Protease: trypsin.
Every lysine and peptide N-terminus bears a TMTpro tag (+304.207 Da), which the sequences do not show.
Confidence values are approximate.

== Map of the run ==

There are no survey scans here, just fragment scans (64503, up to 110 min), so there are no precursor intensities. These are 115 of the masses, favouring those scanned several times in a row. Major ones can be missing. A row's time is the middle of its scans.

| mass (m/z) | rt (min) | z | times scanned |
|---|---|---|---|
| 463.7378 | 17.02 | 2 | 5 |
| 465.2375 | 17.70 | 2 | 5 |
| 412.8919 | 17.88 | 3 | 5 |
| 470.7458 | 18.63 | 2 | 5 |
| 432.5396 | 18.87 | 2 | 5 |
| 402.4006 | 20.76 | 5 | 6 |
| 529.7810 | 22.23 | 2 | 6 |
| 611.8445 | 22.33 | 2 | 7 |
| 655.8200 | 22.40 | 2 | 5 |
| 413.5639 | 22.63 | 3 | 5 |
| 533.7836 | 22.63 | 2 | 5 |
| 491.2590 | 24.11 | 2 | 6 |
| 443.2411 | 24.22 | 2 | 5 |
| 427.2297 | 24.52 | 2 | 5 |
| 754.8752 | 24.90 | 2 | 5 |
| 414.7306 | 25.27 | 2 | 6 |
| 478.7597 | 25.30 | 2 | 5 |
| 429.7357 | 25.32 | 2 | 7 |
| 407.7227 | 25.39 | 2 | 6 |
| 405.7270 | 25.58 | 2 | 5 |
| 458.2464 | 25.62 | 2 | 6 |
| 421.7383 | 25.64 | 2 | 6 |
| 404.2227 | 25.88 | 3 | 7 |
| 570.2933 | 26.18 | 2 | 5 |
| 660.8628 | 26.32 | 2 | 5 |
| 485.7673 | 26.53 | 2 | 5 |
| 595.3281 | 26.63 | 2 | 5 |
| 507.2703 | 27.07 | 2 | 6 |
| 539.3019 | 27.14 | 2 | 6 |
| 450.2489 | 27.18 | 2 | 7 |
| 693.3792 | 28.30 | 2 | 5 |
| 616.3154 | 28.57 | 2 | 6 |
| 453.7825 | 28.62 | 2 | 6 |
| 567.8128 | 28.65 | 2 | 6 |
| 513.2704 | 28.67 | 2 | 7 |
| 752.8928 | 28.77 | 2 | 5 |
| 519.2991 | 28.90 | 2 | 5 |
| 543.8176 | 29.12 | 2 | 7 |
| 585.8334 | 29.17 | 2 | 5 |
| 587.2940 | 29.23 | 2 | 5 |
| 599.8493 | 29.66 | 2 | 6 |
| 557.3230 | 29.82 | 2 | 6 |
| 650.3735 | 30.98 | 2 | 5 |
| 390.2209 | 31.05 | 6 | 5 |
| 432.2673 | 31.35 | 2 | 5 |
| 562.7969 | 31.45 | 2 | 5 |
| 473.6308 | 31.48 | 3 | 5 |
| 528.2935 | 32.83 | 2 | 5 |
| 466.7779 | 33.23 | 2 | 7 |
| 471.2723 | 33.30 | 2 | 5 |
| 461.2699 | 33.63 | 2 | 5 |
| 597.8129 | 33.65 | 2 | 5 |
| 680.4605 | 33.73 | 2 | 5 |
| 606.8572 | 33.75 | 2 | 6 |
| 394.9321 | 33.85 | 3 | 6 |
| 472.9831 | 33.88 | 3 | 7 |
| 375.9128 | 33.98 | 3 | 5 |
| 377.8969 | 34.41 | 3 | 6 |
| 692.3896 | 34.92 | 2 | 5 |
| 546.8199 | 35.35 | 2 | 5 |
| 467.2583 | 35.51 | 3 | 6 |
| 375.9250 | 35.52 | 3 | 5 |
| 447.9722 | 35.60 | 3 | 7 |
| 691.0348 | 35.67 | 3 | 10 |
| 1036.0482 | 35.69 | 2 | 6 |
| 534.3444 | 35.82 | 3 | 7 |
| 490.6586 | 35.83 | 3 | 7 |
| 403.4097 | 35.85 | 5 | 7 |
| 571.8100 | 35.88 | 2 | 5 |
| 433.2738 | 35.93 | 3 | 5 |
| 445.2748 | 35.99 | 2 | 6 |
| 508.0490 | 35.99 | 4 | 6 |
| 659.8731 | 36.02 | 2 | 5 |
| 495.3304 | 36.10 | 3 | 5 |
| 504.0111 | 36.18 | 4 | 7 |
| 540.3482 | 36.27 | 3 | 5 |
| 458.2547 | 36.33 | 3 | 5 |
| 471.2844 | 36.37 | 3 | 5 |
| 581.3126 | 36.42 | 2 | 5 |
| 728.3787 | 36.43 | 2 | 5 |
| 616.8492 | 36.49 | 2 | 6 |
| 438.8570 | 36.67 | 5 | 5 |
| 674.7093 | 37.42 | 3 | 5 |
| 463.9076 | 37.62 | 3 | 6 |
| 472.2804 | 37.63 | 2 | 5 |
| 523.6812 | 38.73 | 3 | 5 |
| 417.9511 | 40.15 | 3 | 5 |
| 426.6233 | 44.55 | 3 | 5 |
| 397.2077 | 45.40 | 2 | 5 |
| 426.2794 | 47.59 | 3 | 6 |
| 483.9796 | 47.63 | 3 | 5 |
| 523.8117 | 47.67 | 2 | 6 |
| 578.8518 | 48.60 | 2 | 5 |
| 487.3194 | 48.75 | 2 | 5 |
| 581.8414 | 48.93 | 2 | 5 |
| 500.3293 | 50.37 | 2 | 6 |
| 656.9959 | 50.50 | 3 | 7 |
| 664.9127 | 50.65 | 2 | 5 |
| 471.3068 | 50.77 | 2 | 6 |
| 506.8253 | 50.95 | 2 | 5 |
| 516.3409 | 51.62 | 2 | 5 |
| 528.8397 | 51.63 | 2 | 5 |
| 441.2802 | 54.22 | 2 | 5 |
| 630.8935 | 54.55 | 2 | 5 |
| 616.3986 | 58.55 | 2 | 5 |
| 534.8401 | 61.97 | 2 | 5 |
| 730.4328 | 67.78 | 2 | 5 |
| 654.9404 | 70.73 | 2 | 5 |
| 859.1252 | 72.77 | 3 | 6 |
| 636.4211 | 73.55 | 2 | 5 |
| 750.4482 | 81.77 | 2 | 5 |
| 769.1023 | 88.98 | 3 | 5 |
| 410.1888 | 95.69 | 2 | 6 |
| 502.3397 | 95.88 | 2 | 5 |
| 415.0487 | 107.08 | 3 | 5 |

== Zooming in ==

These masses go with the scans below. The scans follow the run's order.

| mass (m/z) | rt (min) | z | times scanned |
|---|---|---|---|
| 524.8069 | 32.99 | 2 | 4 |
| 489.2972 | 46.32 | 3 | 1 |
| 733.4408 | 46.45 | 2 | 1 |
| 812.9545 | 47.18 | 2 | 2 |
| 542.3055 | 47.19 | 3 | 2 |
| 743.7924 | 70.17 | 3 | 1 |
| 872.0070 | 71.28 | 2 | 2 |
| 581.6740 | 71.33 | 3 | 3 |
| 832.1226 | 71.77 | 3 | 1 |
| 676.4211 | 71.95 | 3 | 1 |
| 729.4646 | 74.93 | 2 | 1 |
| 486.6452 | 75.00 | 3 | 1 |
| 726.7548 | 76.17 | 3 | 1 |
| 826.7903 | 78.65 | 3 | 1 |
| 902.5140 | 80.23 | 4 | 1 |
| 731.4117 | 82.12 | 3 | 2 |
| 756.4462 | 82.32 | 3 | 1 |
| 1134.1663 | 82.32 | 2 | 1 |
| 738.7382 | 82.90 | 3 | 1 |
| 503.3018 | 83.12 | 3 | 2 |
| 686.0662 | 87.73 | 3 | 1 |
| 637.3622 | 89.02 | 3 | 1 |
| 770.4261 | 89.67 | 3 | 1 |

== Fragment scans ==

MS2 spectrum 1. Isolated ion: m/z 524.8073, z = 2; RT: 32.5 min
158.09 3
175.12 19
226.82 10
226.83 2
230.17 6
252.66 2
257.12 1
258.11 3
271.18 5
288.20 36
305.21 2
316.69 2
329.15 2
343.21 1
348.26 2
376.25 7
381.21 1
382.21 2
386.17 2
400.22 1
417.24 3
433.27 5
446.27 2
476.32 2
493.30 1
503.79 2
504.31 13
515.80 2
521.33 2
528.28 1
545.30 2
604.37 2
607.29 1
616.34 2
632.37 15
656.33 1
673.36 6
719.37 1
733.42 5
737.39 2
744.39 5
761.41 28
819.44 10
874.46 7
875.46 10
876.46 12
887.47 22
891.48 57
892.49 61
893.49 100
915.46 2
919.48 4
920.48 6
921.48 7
Peak annotations: 175.12 y1 +R, 288.20 y2 +L, 417.24 y3 +E, 545.30 y4 +Q, 616.34 y5 +A, 673.36 y6 +G, 376.25 b1 +A, 433.27 b2 +G, 504.31 b3 +A, 632.37 b4 +Q, 761.41 b5 +E, 158.09 y1-NH3, 271.18 y2-NH3, 400.22 y3-NH3, 528.28 y4-NH3, 656.33 y6-NH3, 348.26 a1, 476.32 a3, 604.37 a4, 733.42 a5, 515.80 parent-H2O^2+, 257.12 internal GAQ, 329.15 internal AQE, 386.17 internal GAQE, 305.21 intact tag
Call: AGAQELR
Confidence in the match: 99%

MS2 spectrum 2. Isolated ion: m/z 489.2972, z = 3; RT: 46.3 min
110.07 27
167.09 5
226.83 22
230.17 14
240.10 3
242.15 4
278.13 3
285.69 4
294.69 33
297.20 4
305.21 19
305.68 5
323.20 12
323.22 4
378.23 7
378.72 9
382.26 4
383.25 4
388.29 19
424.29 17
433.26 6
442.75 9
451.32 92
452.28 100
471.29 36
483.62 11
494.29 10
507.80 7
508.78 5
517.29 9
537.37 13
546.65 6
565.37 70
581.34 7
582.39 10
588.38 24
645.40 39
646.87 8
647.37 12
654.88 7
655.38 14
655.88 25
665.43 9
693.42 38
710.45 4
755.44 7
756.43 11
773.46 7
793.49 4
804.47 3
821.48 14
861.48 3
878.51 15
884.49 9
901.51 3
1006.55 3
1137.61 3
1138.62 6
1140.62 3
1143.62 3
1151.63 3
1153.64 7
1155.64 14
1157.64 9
Peak annotations: 451.32 y1 +K, 588.38 y2 +H, 294.69 y2^2+, 645.40 y3 +G, 323.20 y3^2+, 773.46 y4 +Q, 901.51 y5 +Q, 507.80 y6^2+ +I, 452.28 b1 +F, 565.37 b2 +I, 693.42 b3 +Q, 821.48 b4 +Q, 878.51 b5 +G, 755.44 y4-H2O, 756.43 y4-NH3, 378.72 y4-NH3^2+, 884.49 y5-NH3, 442.75 y5-NH3^2+, 861.48 b5-NH3, 424.29 a1, 537.37 a2, 665.43 a3, 793.49 a4, 483.62 parent-NH3^3+, 242.15 internal IQ, 110.07 imm(H), 305.21 intact tag
Call: FIQQGHK
Confidence in the match: 99%

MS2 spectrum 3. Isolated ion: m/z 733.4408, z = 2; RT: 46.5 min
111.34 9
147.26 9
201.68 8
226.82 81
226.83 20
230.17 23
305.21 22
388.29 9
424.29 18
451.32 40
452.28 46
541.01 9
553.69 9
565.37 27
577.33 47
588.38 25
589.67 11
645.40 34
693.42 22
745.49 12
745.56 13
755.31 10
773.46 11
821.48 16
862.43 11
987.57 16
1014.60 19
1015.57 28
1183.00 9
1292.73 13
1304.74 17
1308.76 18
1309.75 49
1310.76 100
Same neutral mass as scan 2, at another charge and at about the same time. Recurring here: that scan's b1, b2, b3, b4, y1, y2, y3 and y4.
Peak annotations: 451.32 y1 +K, 588.38 y2 +H, 645.40 y3 +G, 773.46 y4 +Q, 1014.60 y6 +IQ, 452.28 b1 +F, 565.37 b2 +I, 693.42 b3 +Q, 821.48 b4 +Q, 1015.57 b6 +GH, 424.29 a1, 987.57 a6, 305.21 intact tag
Call: FIQQGHK
Confidence in the match: 99%

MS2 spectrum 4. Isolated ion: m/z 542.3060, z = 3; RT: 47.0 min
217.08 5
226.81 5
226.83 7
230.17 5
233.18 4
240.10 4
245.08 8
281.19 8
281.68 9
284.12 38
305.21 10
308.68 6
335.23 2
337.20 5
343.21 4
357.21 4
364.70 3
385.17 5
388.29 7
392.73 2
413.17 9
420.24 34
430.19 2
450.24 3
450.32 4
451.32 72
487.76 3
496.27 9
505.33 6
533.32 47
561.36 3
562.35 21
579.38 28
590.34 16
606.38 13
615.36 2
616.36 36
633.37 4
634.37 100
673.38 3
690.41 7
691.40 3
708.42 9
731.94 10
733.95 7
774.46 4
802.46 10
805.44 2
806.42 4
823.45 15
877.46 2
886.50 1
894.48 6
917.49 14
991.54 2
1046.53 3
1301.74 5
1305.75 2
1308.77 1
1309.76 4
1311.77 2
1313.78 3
Peak annotations: 451.32 y1 +K, 579.38 y2 +Q, 708.42 y3 +E, 823.45 y4 +D, 894.48 y5 +A, 991.54 y6 +P, 496.27 y6^2+, 420.24 b1 +D, 533.32 b2 +L, 634.37 b3 +T, 802.46 b5 +PA, 917.49 b6 +D, 1046.53 b7 +E, 561.36 y2-H2O, 562.35 y2-NH3, 281.68 y2-NH3^2+, 690.41 y3-H2O, 691.40 y3-NH3, 805.44 y4-H2O, 806.42 y4-NH3, 877.46 y5-NH3, 487.76 y6-NH3^2+, 616.36 b3-H2O, 505.33 a2, 606.38 a3, 774.46 a5, 217.08 internal DE-CO, 245.08 internal DE, 284.12 internal PAD, 385.17 internal TPAD, 413.17 internal PADE, 305.21 intact tag
Call: DLTPADEQK
Confidence in the match: 99%

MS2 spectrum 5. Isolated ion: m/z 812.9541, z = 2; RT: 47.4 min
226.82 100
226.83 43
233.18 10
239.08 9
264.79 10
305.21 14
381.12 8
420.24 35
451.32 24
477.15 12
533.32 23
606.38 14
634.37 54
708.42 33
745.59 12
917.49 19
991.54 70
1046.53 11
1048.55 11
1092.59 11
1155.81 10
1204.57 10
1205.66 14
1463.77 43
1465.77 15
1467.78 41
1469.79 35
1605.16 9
The same neutral mass as scan 4, in a different charge state and at about the same time. Recurring here: that scan's b1, b2, b3, b6, b7, y1, y3 and y6.
Peak annotations: 451.32 y1 +K, 708.42 y3 +EQ, 991.54 y6 +PAD, 1092.59 y7 +T, 420.24 b1 +D, 533.32 b2 +L, 634.37 b3 +T, 917.49 b6 +PAD, 1046.53 b7 +E, 606.38 a3, 305.21 intact tag
Call: DLTPADEQK
Confidence in the match: 99%

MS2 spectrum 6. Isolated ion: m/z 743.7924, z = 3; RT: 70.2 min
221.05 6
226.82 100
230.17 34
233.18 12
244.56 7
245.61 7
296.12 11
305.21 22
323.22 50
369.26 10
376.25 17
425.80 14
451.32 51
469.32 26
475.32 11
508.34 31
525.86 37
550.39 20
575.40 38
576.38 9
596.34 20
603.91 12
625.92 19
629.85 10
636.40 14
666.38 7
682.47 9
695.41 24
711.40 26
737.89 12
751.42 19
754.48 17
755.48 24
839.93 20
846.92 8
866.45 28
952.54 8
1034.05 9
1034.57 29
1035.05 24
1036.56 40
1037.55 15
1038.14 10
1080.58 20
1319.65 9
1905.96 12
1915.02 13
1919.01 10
Peak annotations: 451.32 y1 +K, 508.34 y2 +G, 636.40 y3 +Q, 751.42 y4 +D, 866.45 y5 +D, 1080.58 y7 +TL, 369.26 b1^2+ +K, 425.80 b2^2+ +I, 469.32 b3^2+ +S, 525.86 b4^2+ +L, 575.40 b5^2+ +V, 625.92 b6^2+ +T, 682.47 b7^2+ +L, 305.21 intact tag
Call: KISLVTLDDQGK
Confidence in the match: 99%

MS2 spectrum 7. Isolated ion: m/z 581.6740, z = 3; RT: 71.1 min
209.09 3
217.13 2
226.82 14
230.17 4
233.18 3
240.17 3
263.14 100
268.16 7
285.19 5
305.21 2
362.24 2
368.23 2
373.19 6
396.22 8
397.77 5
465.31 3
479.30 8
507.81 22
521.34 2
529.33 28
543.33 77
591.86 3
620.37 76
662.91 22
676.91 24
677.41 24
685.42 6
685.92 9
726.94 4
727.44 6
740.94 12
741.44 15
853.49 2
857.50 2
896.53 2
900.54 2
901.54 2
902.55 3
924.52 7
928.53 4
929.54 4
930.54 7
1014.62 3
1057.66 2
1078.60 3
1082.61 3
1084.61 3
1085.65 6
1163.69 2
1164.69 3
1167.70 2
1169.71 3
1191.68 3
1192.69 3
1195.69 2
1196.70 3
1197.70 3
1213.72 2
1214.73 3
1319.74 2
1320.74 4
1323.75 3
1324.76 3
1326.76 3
Peak annotations: 263.14 y2 +PF, 362.24 b1 +G, 397.77 b2^2+ +K, 479.30 b3^2+ +Y, 1014.62 b4 +G, 507.81 b4^2+, 1085.65 b5 +A, 543.33 b5^2+, 591.86 b6^2+ +P, 620.37 b7^2+ +G, 676.91 b8^2+ +L, 740.94 b9^2+ +Q, 373.19 y3-H2O, 1164.69 b6-H2O, 1057.66 a5, 268.16 internal PGL, 396.22 internal PGLQ, 305.21 intact tag, 677.41 b8^2+ isotope, 741.44 b9^2+ isotope
Call: GKYGAPGLQPF
Confidence in the match: 99%

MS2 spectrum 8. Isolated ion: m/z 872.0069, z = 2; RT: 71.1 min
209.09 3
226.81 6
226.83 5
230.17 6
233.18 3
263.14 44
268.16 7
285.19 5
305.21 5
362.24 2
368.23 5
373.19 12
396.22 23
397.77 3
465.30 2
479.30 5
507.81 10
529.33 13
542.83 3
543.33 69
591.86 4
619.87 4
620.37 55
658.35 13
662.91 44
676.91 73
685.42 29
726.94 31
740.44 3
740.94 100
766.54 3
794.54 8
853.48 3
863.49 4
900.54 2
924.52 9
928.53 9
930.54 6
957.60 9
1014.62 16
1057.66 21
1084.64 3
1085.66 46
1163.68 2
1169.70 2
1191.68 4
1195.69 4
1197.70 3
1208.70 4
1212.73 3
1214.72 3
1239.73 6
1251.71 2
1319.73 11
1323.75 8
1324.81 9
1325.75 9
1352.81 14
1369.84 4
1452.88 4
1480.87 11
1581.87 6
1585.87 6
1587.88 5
Same neutral mass as scan 7, in a different charge state and at about the same time. The peaks in common include that scan's b4, b5, b5^2+, b6^2+, b7^2+, b8^2+, b9^2+ and y2.
Peak annotations: 263.14 y2 +PF, 658.35 y6, 362.24 b1 +G, 794.54 b2 +K, 957.60 b3 +Y, 1014.62 b4 +G, 1085.66 b5 +A, 543.33 b5^2+, 591.86 b6^2+ +P, 1239.73 b7 +G, 620.37 b7^2+, 1352.81 b8 +L, 676.91 b8^2+, 1480.87 b9 +Q, 740.94 b9^2+, 373.19 y3-H2O, 766.54 a2, 1057.66 a5, 1452.88 a9, 863.49 parent-NH3^2+, 268.16 internal PGL, 396.22 internal PGLQ, 305.21 intact tag
Call: GKYGAPGLQPF
Confidence in the match: 99%

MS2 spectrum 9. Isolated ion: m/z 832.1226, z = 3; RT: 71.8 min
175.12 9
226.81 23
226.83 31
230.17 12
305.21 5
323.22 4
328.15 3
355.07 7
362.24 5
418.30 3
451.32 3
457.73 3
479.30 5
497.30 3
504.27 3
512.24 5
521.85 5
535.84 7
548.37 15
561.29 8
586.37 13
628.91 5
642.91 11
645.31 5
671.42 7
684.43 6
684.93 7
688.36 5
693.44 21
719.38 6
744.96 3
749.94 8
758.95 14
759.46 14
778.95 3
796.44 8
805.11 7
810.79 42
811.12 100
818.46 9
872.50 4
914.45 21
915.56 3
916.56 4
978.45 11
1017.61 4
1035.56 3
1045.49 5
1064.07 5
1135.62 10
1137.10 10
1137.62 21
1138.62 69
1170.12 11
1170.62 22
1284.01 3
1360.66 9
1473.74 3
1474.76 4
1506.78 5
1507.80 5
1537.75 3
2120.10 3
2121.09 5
Peak annotations: 175.12 y1 +R, 504.27 y4 +SIE, 978.45 y8, 1537.75 y13, 362.24 b1 +G, 479.30 b3^2+ +YK, 535.84 b4^2+ +L, 586.37 b5^2+ +T, 642.91 b6^2+ +L, 693.44 b7^2+ +T, 758.95 b8^2+ +M, 688.36 y6-CH4SO, 914.45 y8-CH4SO, 1045.49 y9-CH4SO, 684.43 b7-H2O^2+, 684.93 b7-NH3^2+, 749.94 b8-H2O^2+, 497.30 a2, 810.79 parent-CH4SO^3+, 305.21 intact tag, 759.46 b8^2+ isotope, 811.12 parent-CH4SO^3+ isotope
Call: GYKLTLTMPETM(+15.99)SIER
Confidence in the match: 99%

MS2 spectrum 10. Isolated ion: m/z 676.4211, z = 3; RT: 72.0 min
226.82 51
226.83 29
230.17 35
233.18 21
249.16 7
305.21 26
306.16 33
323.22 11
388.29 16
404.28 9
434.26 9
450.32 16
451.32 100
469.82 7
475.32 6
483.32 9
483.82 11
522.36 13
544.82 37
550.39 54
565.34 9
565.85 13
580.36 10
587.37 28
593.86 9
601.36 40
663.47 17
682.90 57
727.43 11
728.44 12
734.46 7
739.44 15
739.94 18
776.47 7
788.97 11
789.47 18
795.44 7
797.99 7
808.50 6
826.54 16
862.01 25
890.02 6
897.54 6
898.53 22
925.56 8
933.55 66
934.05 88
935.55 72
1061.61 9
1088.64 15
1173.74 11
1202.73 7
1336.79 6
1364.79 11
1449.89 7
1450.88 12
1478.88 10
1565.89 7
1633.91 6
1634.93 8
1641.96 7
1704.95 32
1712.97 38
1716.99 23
Peak annotations: 451.32 y1 +K, 550.39 y2 +V, 663.47 y3 +I, 826.54 y4 +Y, 727.43 y10^2+, 1088.64 b7, 544.82 b7^2+, 601.36 b8^2+ +I, 1364.79 b9 +Y, 682.90 b9^2+, 739.44 b10^2+ +I, 788.97 b11^2+ +V, 1336.79 a9, 305.21 intact tag, 739.94 b10^2+ isotope, 789.47 b11^2+ isotope
Call: IREINTGIYIVK
Confidence in the match: 99%

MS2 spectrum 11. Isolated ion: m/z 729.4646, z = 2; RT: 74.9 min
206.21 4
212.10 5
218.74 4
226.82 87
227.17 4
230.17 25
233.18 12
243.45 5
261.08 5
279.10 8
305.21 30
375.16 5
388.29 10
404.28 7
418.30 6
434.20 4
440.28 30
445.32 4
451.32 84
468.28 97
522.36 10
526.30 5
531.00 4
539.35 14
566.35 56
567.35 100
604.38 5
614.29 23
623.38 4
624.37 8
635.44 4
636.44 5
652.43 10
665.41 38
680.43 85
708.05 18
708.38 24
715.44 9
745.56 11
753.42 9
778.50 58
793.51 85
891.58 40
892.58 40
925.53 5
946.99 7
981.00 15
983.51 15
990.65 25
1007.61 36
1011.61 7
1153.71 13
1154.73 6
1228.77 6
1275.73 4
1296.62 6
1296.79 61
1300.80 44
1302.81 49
Peak annotations: 451.32 y1 +K, 566.35 y2 +D, 665.41 y3 +V, 778.50 y4 +L, 891.58 y5 +I, 990.65 y6 +V, 468.28 b1 +Y, 567.35 b2 +V, 680.43 b3 +I, 793.51 b4 +L, 892.58 b5 +V, 1007.61 b6 +D, 440.28 a1, 539.35 a2, 652.43 a3, 227.17 internal IL, 305.21 intact tag
Call: YVILVDK
Confidence in the match: 99%

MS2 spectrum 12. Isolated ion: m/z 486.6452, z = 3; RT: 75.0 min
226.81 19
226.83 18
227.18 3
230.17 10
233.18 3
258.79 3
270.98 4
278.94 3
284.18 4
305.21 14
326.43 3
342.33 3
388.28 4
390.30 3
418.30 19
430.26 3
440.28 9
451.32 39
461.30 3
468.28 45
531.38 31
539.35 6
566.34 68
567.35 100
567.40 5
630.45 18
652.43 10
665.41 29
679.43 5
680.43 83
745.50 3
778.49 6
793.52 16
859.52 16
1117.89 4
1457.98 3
Same neutral mass as scan 11, in a different charge state and at about the same time. Recurring here: that scan's b1, b2, b3, b4, y1, y2, y3 and y4.
Peak annotations: 451.32 y1 +K, 566.34 y2 +D, 665.41 y3 +V, 778.49 y4 +L, 468.28 b1 +Y, 567.35 b2 +V, 680.43 b3 +I, 793.52 b4 +L, 440.28 a1, 539.35 a2, 652.43 a3, 227.18 internal IL, 305.21 intact tag
Call: YVILVDK
Confidence in the match: 99%

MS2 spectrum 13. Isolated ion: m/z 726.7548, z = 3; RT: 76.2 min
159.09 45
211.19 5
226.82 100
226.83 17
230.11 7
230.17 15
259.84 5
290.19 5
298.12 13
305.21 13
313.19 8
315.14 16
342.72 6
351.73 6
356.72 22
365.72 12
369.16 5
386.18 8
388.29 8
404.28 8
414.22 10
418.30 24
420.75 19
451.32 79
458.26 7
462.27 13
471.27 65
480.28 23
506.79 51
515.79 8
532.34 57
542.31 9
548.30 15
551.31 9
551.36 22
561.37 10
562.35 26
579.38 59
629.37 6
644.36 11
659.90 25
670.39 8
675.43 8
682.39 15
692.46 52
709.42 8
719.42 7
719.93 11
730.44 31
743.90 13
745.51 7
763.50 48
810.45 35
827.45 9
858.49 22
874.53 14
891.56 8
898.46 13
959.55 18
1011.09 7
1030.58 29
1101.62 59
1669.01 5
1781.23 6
Peak annotations: 451.32 y1 +K, 579.38 y2 +Q, 290.19 y2^2+, 692.46 y3 +L, 763.50 y4 +A, 891.56 y5 +Q, 418.30 b1 +I, 532.34 b2 +N, 730.44 b4 +PT, 858.49 b5 +Q, 959.55 b6 +T, 1030.58 b7 +A, 1101.62 b8 +A, 561.37 y2-H2O, 562.35 y2-NH3, 675.43 y3-NH3, 874.53 y5-NH3, 230.11 internal TQ, 313.19 internal QAL, 315.14 internal WQ, 386.18 internal AWQ, 159.09 imm(W), 305.21 intact tag
Call: INPTQTAAWQALQK
Confidence in the match: 99%

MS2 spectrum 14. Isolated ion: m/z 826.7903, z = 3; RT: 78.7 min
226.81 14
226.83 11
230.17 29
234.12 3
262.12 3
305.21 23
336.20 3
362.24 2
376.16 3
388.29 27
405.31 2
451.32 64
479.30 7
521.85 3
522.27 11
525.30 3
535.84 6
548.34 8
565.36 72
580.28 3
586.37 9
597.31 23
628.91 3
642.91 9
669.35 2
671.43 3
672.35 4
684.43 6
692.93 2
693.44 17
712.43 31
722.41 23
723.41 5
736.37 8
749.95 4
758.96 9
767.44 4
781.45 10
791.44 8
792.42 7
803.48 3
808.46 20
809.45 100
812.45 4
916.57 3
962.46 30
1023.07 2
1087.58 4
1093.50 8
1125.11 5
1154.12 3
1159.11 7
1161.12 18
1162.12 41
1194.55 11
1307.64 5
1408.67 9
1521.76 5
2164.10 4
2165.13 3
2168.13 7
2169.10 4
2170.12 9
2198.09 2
Against scan 9, the neutral mass is about 16.00 Da lighter. The peaks in common include scan 9's b1, b3^2+, b4^2+, b5^2+, b6^2+, b7^2+ and b8^2+. Shifted by that mass: scan 9's y8 to 962.46, y13 to 1521.76.
Peak annotations: 736.37 y6, 962.46 y8 +PE, 1093.50 y9 +M, 1194.55 y10 +T, 1307.64 y11 +L, 1408.67 y12 +T, 1521.76 y13 +L, 362.24 b1 +G, 525.30 b2 +Y, 479.30 b3^2+ +K, 535.84 b4^2+ +L, 586.37 b5^2+ +T, 642.91 b6^2+ +L, 693.44 b7^2+ +T, 758.96 b8^2+ +M, 684.43 b7-H2O^2+, 749.95 b8-H2O^2+, 305.21 intact tag
Call: GYKLTLTMPETMSIER
Confidence in the match: 99%

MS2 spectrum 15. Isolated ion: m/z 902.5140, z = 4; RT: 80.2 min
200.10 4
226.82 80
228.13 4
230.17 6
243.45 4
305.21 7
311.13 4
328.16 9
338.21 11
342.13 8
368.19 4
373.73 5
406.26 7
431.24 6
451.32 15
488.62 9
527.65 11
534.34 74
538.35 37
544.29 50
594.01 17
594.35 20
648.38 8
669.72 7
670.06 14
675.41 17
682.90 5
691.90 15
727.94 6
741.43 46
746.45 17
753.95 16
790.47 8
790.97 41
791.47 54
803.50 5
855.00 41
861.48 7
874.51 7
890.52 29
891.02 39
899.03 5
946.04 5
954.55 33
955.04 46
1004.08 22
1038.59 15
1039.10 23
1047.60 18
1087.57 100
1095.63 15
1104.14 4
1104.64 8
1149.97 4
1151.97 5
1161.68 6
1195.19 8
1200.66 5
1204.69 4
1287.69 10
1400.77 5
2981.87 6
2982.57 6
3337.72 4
Peak annotations: 451.32 y1 +K, 538.35 y2 +S, 675.41 y3 +H, 338.21 y3^2+, 746.45 y4 +A, 373.73 y4^2+, 861.48 y5 +D, 431.24 y5^2+, 1087.57 y7 +PE, 544.29 y7^2+, 1200.66 y8 +I, 1287.69 y9 +S, 1400.77 y10 +L, 406.26 b1 +T, 534.34 b4^2+ +QTK, 648.38 b6^2+ +PM, 691.90 b7^2+ +S, 741.43 b8^2+ +V, 790.97 b9^2+ +V, 855.00 b10^2+ +Q, 890.52 b11^2+ +A, 954.55 b12^2+ +Q, 1004.08 b13^2+ +V, 1047.60 b14^2+ +S, 1104.14 b15^2+ +I, 682.90 b7-H2O^2+, 946.04 b12-NH3^2+, 1038.59 b14-H2O^2+, 1195.19 b17-H2O^2+, 200.10 internal QA, 228.13 internal VQ, 328.16 internal QAQ, 342.13 internal PED, 305.21 intact tag, 791.47 b9^2+ isotope, 891.02 b11^2+ isotope, 955.04 b12^2+ isotope, 1039.10 b14-H2O^2+ isotope, 1104.64 b15^2+ isotope
Call: TQTKPMSVVQAQVSILSIPEDAHSK
Confidence in the match: 99%

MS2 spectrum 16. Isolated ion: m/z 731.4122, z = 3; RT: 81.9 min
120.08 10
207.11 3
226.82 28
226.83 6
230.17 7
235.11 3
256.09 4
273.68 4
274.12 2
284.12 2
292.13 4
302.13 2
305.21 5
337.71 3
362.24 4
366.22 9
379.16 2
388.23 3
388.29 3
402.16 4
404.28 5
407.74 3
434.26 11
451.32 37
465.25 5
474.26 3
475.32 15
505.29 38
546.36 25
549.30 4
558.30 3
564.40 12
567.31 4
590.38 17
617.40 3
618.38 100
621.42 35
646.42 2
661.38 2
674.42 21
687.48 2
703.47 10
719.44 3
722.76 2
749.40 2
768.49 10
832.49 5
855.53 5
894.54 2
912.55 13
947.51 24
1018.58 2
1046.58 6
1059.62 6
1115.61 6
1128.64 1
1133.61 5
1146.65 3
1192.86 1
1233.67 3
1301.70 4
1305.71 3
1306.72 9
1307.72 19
Peak annotations: 451.32 y1 +K, 564.40 y2 +L, 621.42 y3 +G, 768.49 y4 +F, 855.53 y5 +S, 912.55 y6 +G, 1059.62 y7 +F, 1146.65 y8 +S, 362.24 b1 +G, 475.32 b2 +L, 546.36 b3 +A, 674.42 b4 +Q, 832.49 b6 +GT, 947.51 b7 +D, 1046.58 b8 +V, 1133.61 b9 +S, 894.54 y6-H2O, 1128.64 y8-H2O, 1115.61 b9-H2O, 646.42 a4, 207.11 internal SF-CO, 235.11 internal SF, 274.12 internal SFG-H2O, 284.12 internal DVS-H2O, 292.13 internal SFG, 302.13 internal DVS, 379.16 internal SFGS, 402.16 internal QGTD, 120.08 imm(F), 305.21 intact tag
Call: GLAQGTDVSFGSFGLK
Confidence in the match: 99%

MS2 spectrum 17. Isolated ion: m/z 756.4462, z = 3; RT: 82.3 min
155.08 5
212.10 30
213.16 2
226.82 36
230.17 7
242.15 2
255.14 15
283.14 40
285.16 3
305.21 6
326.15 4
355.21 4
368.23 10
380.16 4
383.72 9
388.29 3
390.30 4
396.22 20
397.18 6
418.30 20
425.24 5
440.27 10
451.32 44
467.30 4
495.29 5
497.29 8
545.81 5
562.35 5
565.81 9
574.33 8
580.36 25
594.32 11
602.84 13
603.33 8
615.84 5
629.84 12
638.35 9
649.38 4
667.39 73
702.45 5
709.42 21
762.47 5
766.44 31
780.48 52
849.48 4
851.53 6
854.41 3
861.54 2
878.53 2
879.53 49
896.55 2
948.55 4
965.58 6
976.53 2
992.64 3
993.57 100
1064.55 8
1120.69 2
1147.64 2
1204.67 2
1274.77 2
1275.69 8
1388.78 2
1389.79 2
Peak annotations: 451.32 y1 +K, 580.36 y2 +E, 667.39 y3 +S, 780.48 y4 +L, 992.64 y6 +LV, 1120.69 y8 +GA, 1274.77 y10 +PG, 418.30 b1 +I, 709.42 b3 +YQ, 766.44 b4 +G, 879.53 b5 +L, 993.57 b6 +N, 1147.64 b8 +PG, 1204.67 b9 +G, 1275.69 b10 +A, 1388.78 b11 +L, 562.35 y2-H2O, 649.38 y3-H2O, 762.47 y4-H2O, 861.54 y5-H2O, 976.53 b6-NH3, 390.30 a1, 851.53 a5, 965.58 a6, 155.08 internal PG, 212.10 internal NP, 213.16 internal LV, 242.15 internal GAL, 283.14 internal PGGA, 285.16 internal GLN, 326.15 internal NPGG, 396.22 internal PGGAL, 495.29 internal PGGALV, 305.21 intact tag, 1389.79 b11 isotope
Call: IYQGLNPGGALVLSEK
Confidence in the match: 99%

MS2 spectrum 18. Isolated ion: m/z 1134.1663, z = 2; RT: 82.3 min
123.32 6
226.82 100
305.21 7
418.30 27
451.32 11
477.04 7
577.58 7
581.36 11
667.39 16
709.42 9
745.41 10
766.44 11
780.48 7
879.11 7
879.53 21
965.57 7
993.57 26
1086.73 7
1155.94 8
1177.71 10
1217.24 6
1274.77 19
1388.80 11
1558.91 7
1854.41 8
Same neutral mass as scan 17, in a different charge state and at about the same time. The peaks in common include that scan's b3, b4, b5, b6, y1, y3, y4 and y10.
Peak annotations: 451.32 y1 +K, 667.39 y3 +SE, 780.48 y4 +L, 1177.71 y9, 1274.77 y10 +P, 1558.91 y13 +GLN, 418.30 b1 +I, 581.36 b2 +Y, 709.42 b3 +Q, 766.44 b4 +G, 879.53 b5 +L, 993.57 b6 +N, 965.57 a6, 305.21 intact tag
Call: IYQGLNPGGALVLSEK
Confidence in the match: 99%

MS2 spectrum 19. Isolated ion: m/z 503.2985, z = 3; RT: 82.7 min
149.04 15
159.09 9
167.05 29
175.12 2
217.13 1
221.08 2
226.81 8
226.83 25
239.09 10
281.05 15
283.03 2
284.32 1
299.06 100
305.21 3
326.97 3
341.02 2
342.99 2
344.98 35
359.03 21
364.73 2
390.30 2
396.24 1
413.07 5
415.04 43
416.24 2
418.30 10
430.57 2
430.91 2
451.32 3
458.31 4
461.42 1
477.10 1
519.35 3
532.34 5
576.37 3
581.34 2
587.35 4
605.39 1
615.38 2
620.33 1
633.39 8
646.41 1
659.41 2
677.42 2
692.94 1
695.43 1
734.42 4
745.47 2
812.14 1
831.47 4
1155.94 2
Peak annotations: 175.12 y1 +R, 458.31 y4 +ALV, 587.35 y5 +E, 734.42 y6 +F, 831.47 y7 +P, 416.24 y7^2+, 418.30 b1 +I, 519.35 b2 +T, 576.37 b3 +G, 677.42 b4 +T, 659.41 b4-H2O, 390.30 a1, 305.21 intact tag
Call: ITGTPFEALVR
Confidence in the match: 90%

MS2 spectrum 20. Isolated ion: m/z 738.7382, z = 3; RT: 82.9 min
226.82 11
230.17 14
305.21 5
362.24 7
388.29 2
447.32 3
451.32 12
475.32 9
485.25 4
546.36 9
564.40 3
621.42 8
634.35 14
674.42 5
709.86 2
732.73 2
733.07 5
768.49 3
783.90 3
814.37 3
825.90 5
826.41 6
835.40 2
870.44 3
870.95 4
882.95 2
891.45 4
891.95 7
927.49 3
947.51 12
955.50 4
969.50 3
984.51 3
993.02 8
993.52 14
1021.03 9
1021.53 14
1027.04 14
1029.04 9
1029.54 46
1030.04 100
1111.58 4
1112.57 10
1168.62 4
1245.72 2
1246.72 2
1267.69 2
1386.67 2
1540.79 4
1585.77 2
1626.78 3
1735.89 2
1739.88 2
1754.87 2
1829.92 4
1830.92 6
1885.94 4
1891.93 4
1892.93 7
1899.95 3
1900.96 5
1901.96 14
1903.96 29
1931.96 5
Peak annotations: none
Call: no reliable match

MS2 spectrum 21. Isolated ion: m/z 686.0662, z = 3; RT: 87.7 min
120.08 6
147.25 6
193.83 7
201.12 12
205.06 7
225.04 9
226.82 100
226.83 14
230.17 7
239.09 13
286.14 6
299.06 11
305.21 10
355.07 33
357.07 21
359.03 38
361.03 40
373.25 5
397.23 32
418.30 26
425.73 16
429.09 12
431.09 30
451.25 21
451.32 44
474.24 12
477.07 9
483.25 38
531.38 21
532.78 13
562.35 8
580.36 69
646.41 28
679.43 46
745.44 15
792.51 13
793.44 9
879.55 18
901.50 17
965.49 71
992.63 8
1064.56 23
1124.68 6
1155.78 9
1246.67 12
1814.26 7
Peak annotations: 451.32 y1 +K, 580.36 y2 +E, 679.43 y3 +V, 792.51 y4 +L, 879.55 y5 +S, 992.63 y6 +L, 418.30 b1 +I, 531.38 b2 +L, 646.41 b3 +D, 793.44 b4 +M(+15.99), 965.49 b6 +GD, 1064.56 b7 +V, 562.35 y2-H2O, 901.50 b6-CH4SO, 1246.67 b9-H2O, 201.12 internal LS, 205.06 internal M(+15.99)G, 305.21 intact tag
Call: ILDM(+15.99)GDVLSLVEK
Confidence in the match: 99%

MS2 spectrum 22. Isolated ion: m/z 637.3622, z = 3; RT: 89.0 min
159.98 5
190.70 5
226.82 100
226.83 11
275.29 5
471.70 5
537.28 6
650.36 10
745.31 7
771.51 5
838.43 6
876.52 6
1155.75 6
Peak annotations: 537.28 y5, 650.36 y6 +I, 876.52 y8 +IL, 838.43 b5
Call: M(+15.99)ELGSPVILISAFGR
Confidence in the match: 90%

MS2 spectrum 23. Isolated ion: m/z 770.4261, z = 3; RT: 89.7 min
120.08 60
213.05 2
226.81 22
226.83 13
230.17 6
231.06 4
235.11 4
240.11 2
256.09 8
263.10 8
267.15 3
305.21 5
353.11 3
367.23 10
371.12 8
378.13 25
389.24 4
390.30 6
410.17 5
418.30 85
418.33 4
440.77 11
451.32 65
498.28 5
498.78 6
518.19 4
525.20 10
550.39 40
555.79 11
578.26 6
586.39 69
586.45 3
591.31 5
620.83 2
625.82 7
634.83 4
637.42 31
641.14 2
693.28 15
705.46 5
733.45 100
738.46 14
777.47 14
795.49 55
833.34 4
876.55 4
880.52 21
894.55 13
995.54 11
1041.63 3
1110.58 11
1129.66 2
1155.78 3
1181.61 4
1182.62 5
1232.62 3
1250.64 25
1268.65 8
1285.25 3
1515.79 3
Peak annotations: 451.32 y1 +K, 550.39 y2 +V, 637.42 y3 +S, 738.46 y4 +T, 795.49 y5 +G, 894.55 y6 +V, 1041.63 y7 +F, 418.30 b1 +L, 586.39 b3 +PA, 733.45 b4 +F, 880.52 b5 +F, 995.54 b6 +D, 1110.58 b7 +D, 1181.61 b8 +A, 1268.65 b9 +S, 777.47 y5-H2O, 389.24 y5-H2O^2+, 876.55 y6-H2O, 1250.64 b9-H2O, 390.30 a1, 705.46 a4, 231.06 internal DD, 235.11 internal SF, 263.10 internal FD, 378.13 internal FDD, 410.17 internal FFD, 525.20 internal FFDD, 578.26 internal PAFFD, 693.28 internal PAFFDD, 120.08 imm(F), 305.21 intact tag, 1182.62 b8 isotope
Call: LPAFFDDASFVGTSVK
Confidence in the match: 99%

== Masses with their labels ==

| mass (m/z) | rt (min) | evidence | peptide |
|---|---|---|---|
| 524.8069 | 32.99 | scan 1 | AGAQELR |
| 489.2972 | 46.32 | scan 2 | FIQQGHK |
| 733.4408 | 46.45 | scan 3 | FIQQGHK |
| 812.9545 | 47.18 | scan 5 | DLTPADEQK |
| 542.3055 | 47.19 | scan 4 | DLTPADEQK |
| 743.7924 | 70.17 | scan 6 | KISLVTLDDQGK |
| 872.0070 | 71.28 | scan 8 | GKYGAPGLQPF |
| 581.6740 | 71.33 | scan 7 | GKYGAPGLQPF |
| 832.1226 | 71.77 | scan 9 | GYKLTLTMPETM(+15.99)SIER |
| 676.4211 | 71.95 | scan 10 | IREINTGIYIVK |
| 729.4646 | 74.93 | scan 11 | YVILVDK |
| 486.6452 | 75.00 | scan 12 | YVILVDK |
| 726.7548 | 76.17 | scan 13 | INPTQTAAWQALQK |
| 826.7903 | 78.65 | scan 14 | GYKLTLTMPETMSIER |
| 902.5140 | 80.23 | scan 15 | TQTKPMSVVQAQVSILSIPEDAHSK |
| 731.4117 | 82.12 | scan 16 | GLAQGTDVSFGSFGLK |
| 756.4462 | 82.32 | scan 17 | IYQGLNPGGALVLSEK |
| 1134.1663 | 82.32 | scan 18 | IYQGLNPGGALVLSEK |
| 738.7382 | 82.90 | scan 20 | unlabelled |
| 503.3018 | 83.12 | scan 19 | ITGTPFEALVR |
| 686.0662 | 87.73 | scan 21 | ILDM(+15.99)GDVLSLVEK |
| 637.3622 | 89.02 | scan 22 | M(+15.99)ELGSPVILISAFGR |
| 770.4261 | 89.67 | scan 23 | LPAFFDDASFVGTSVK |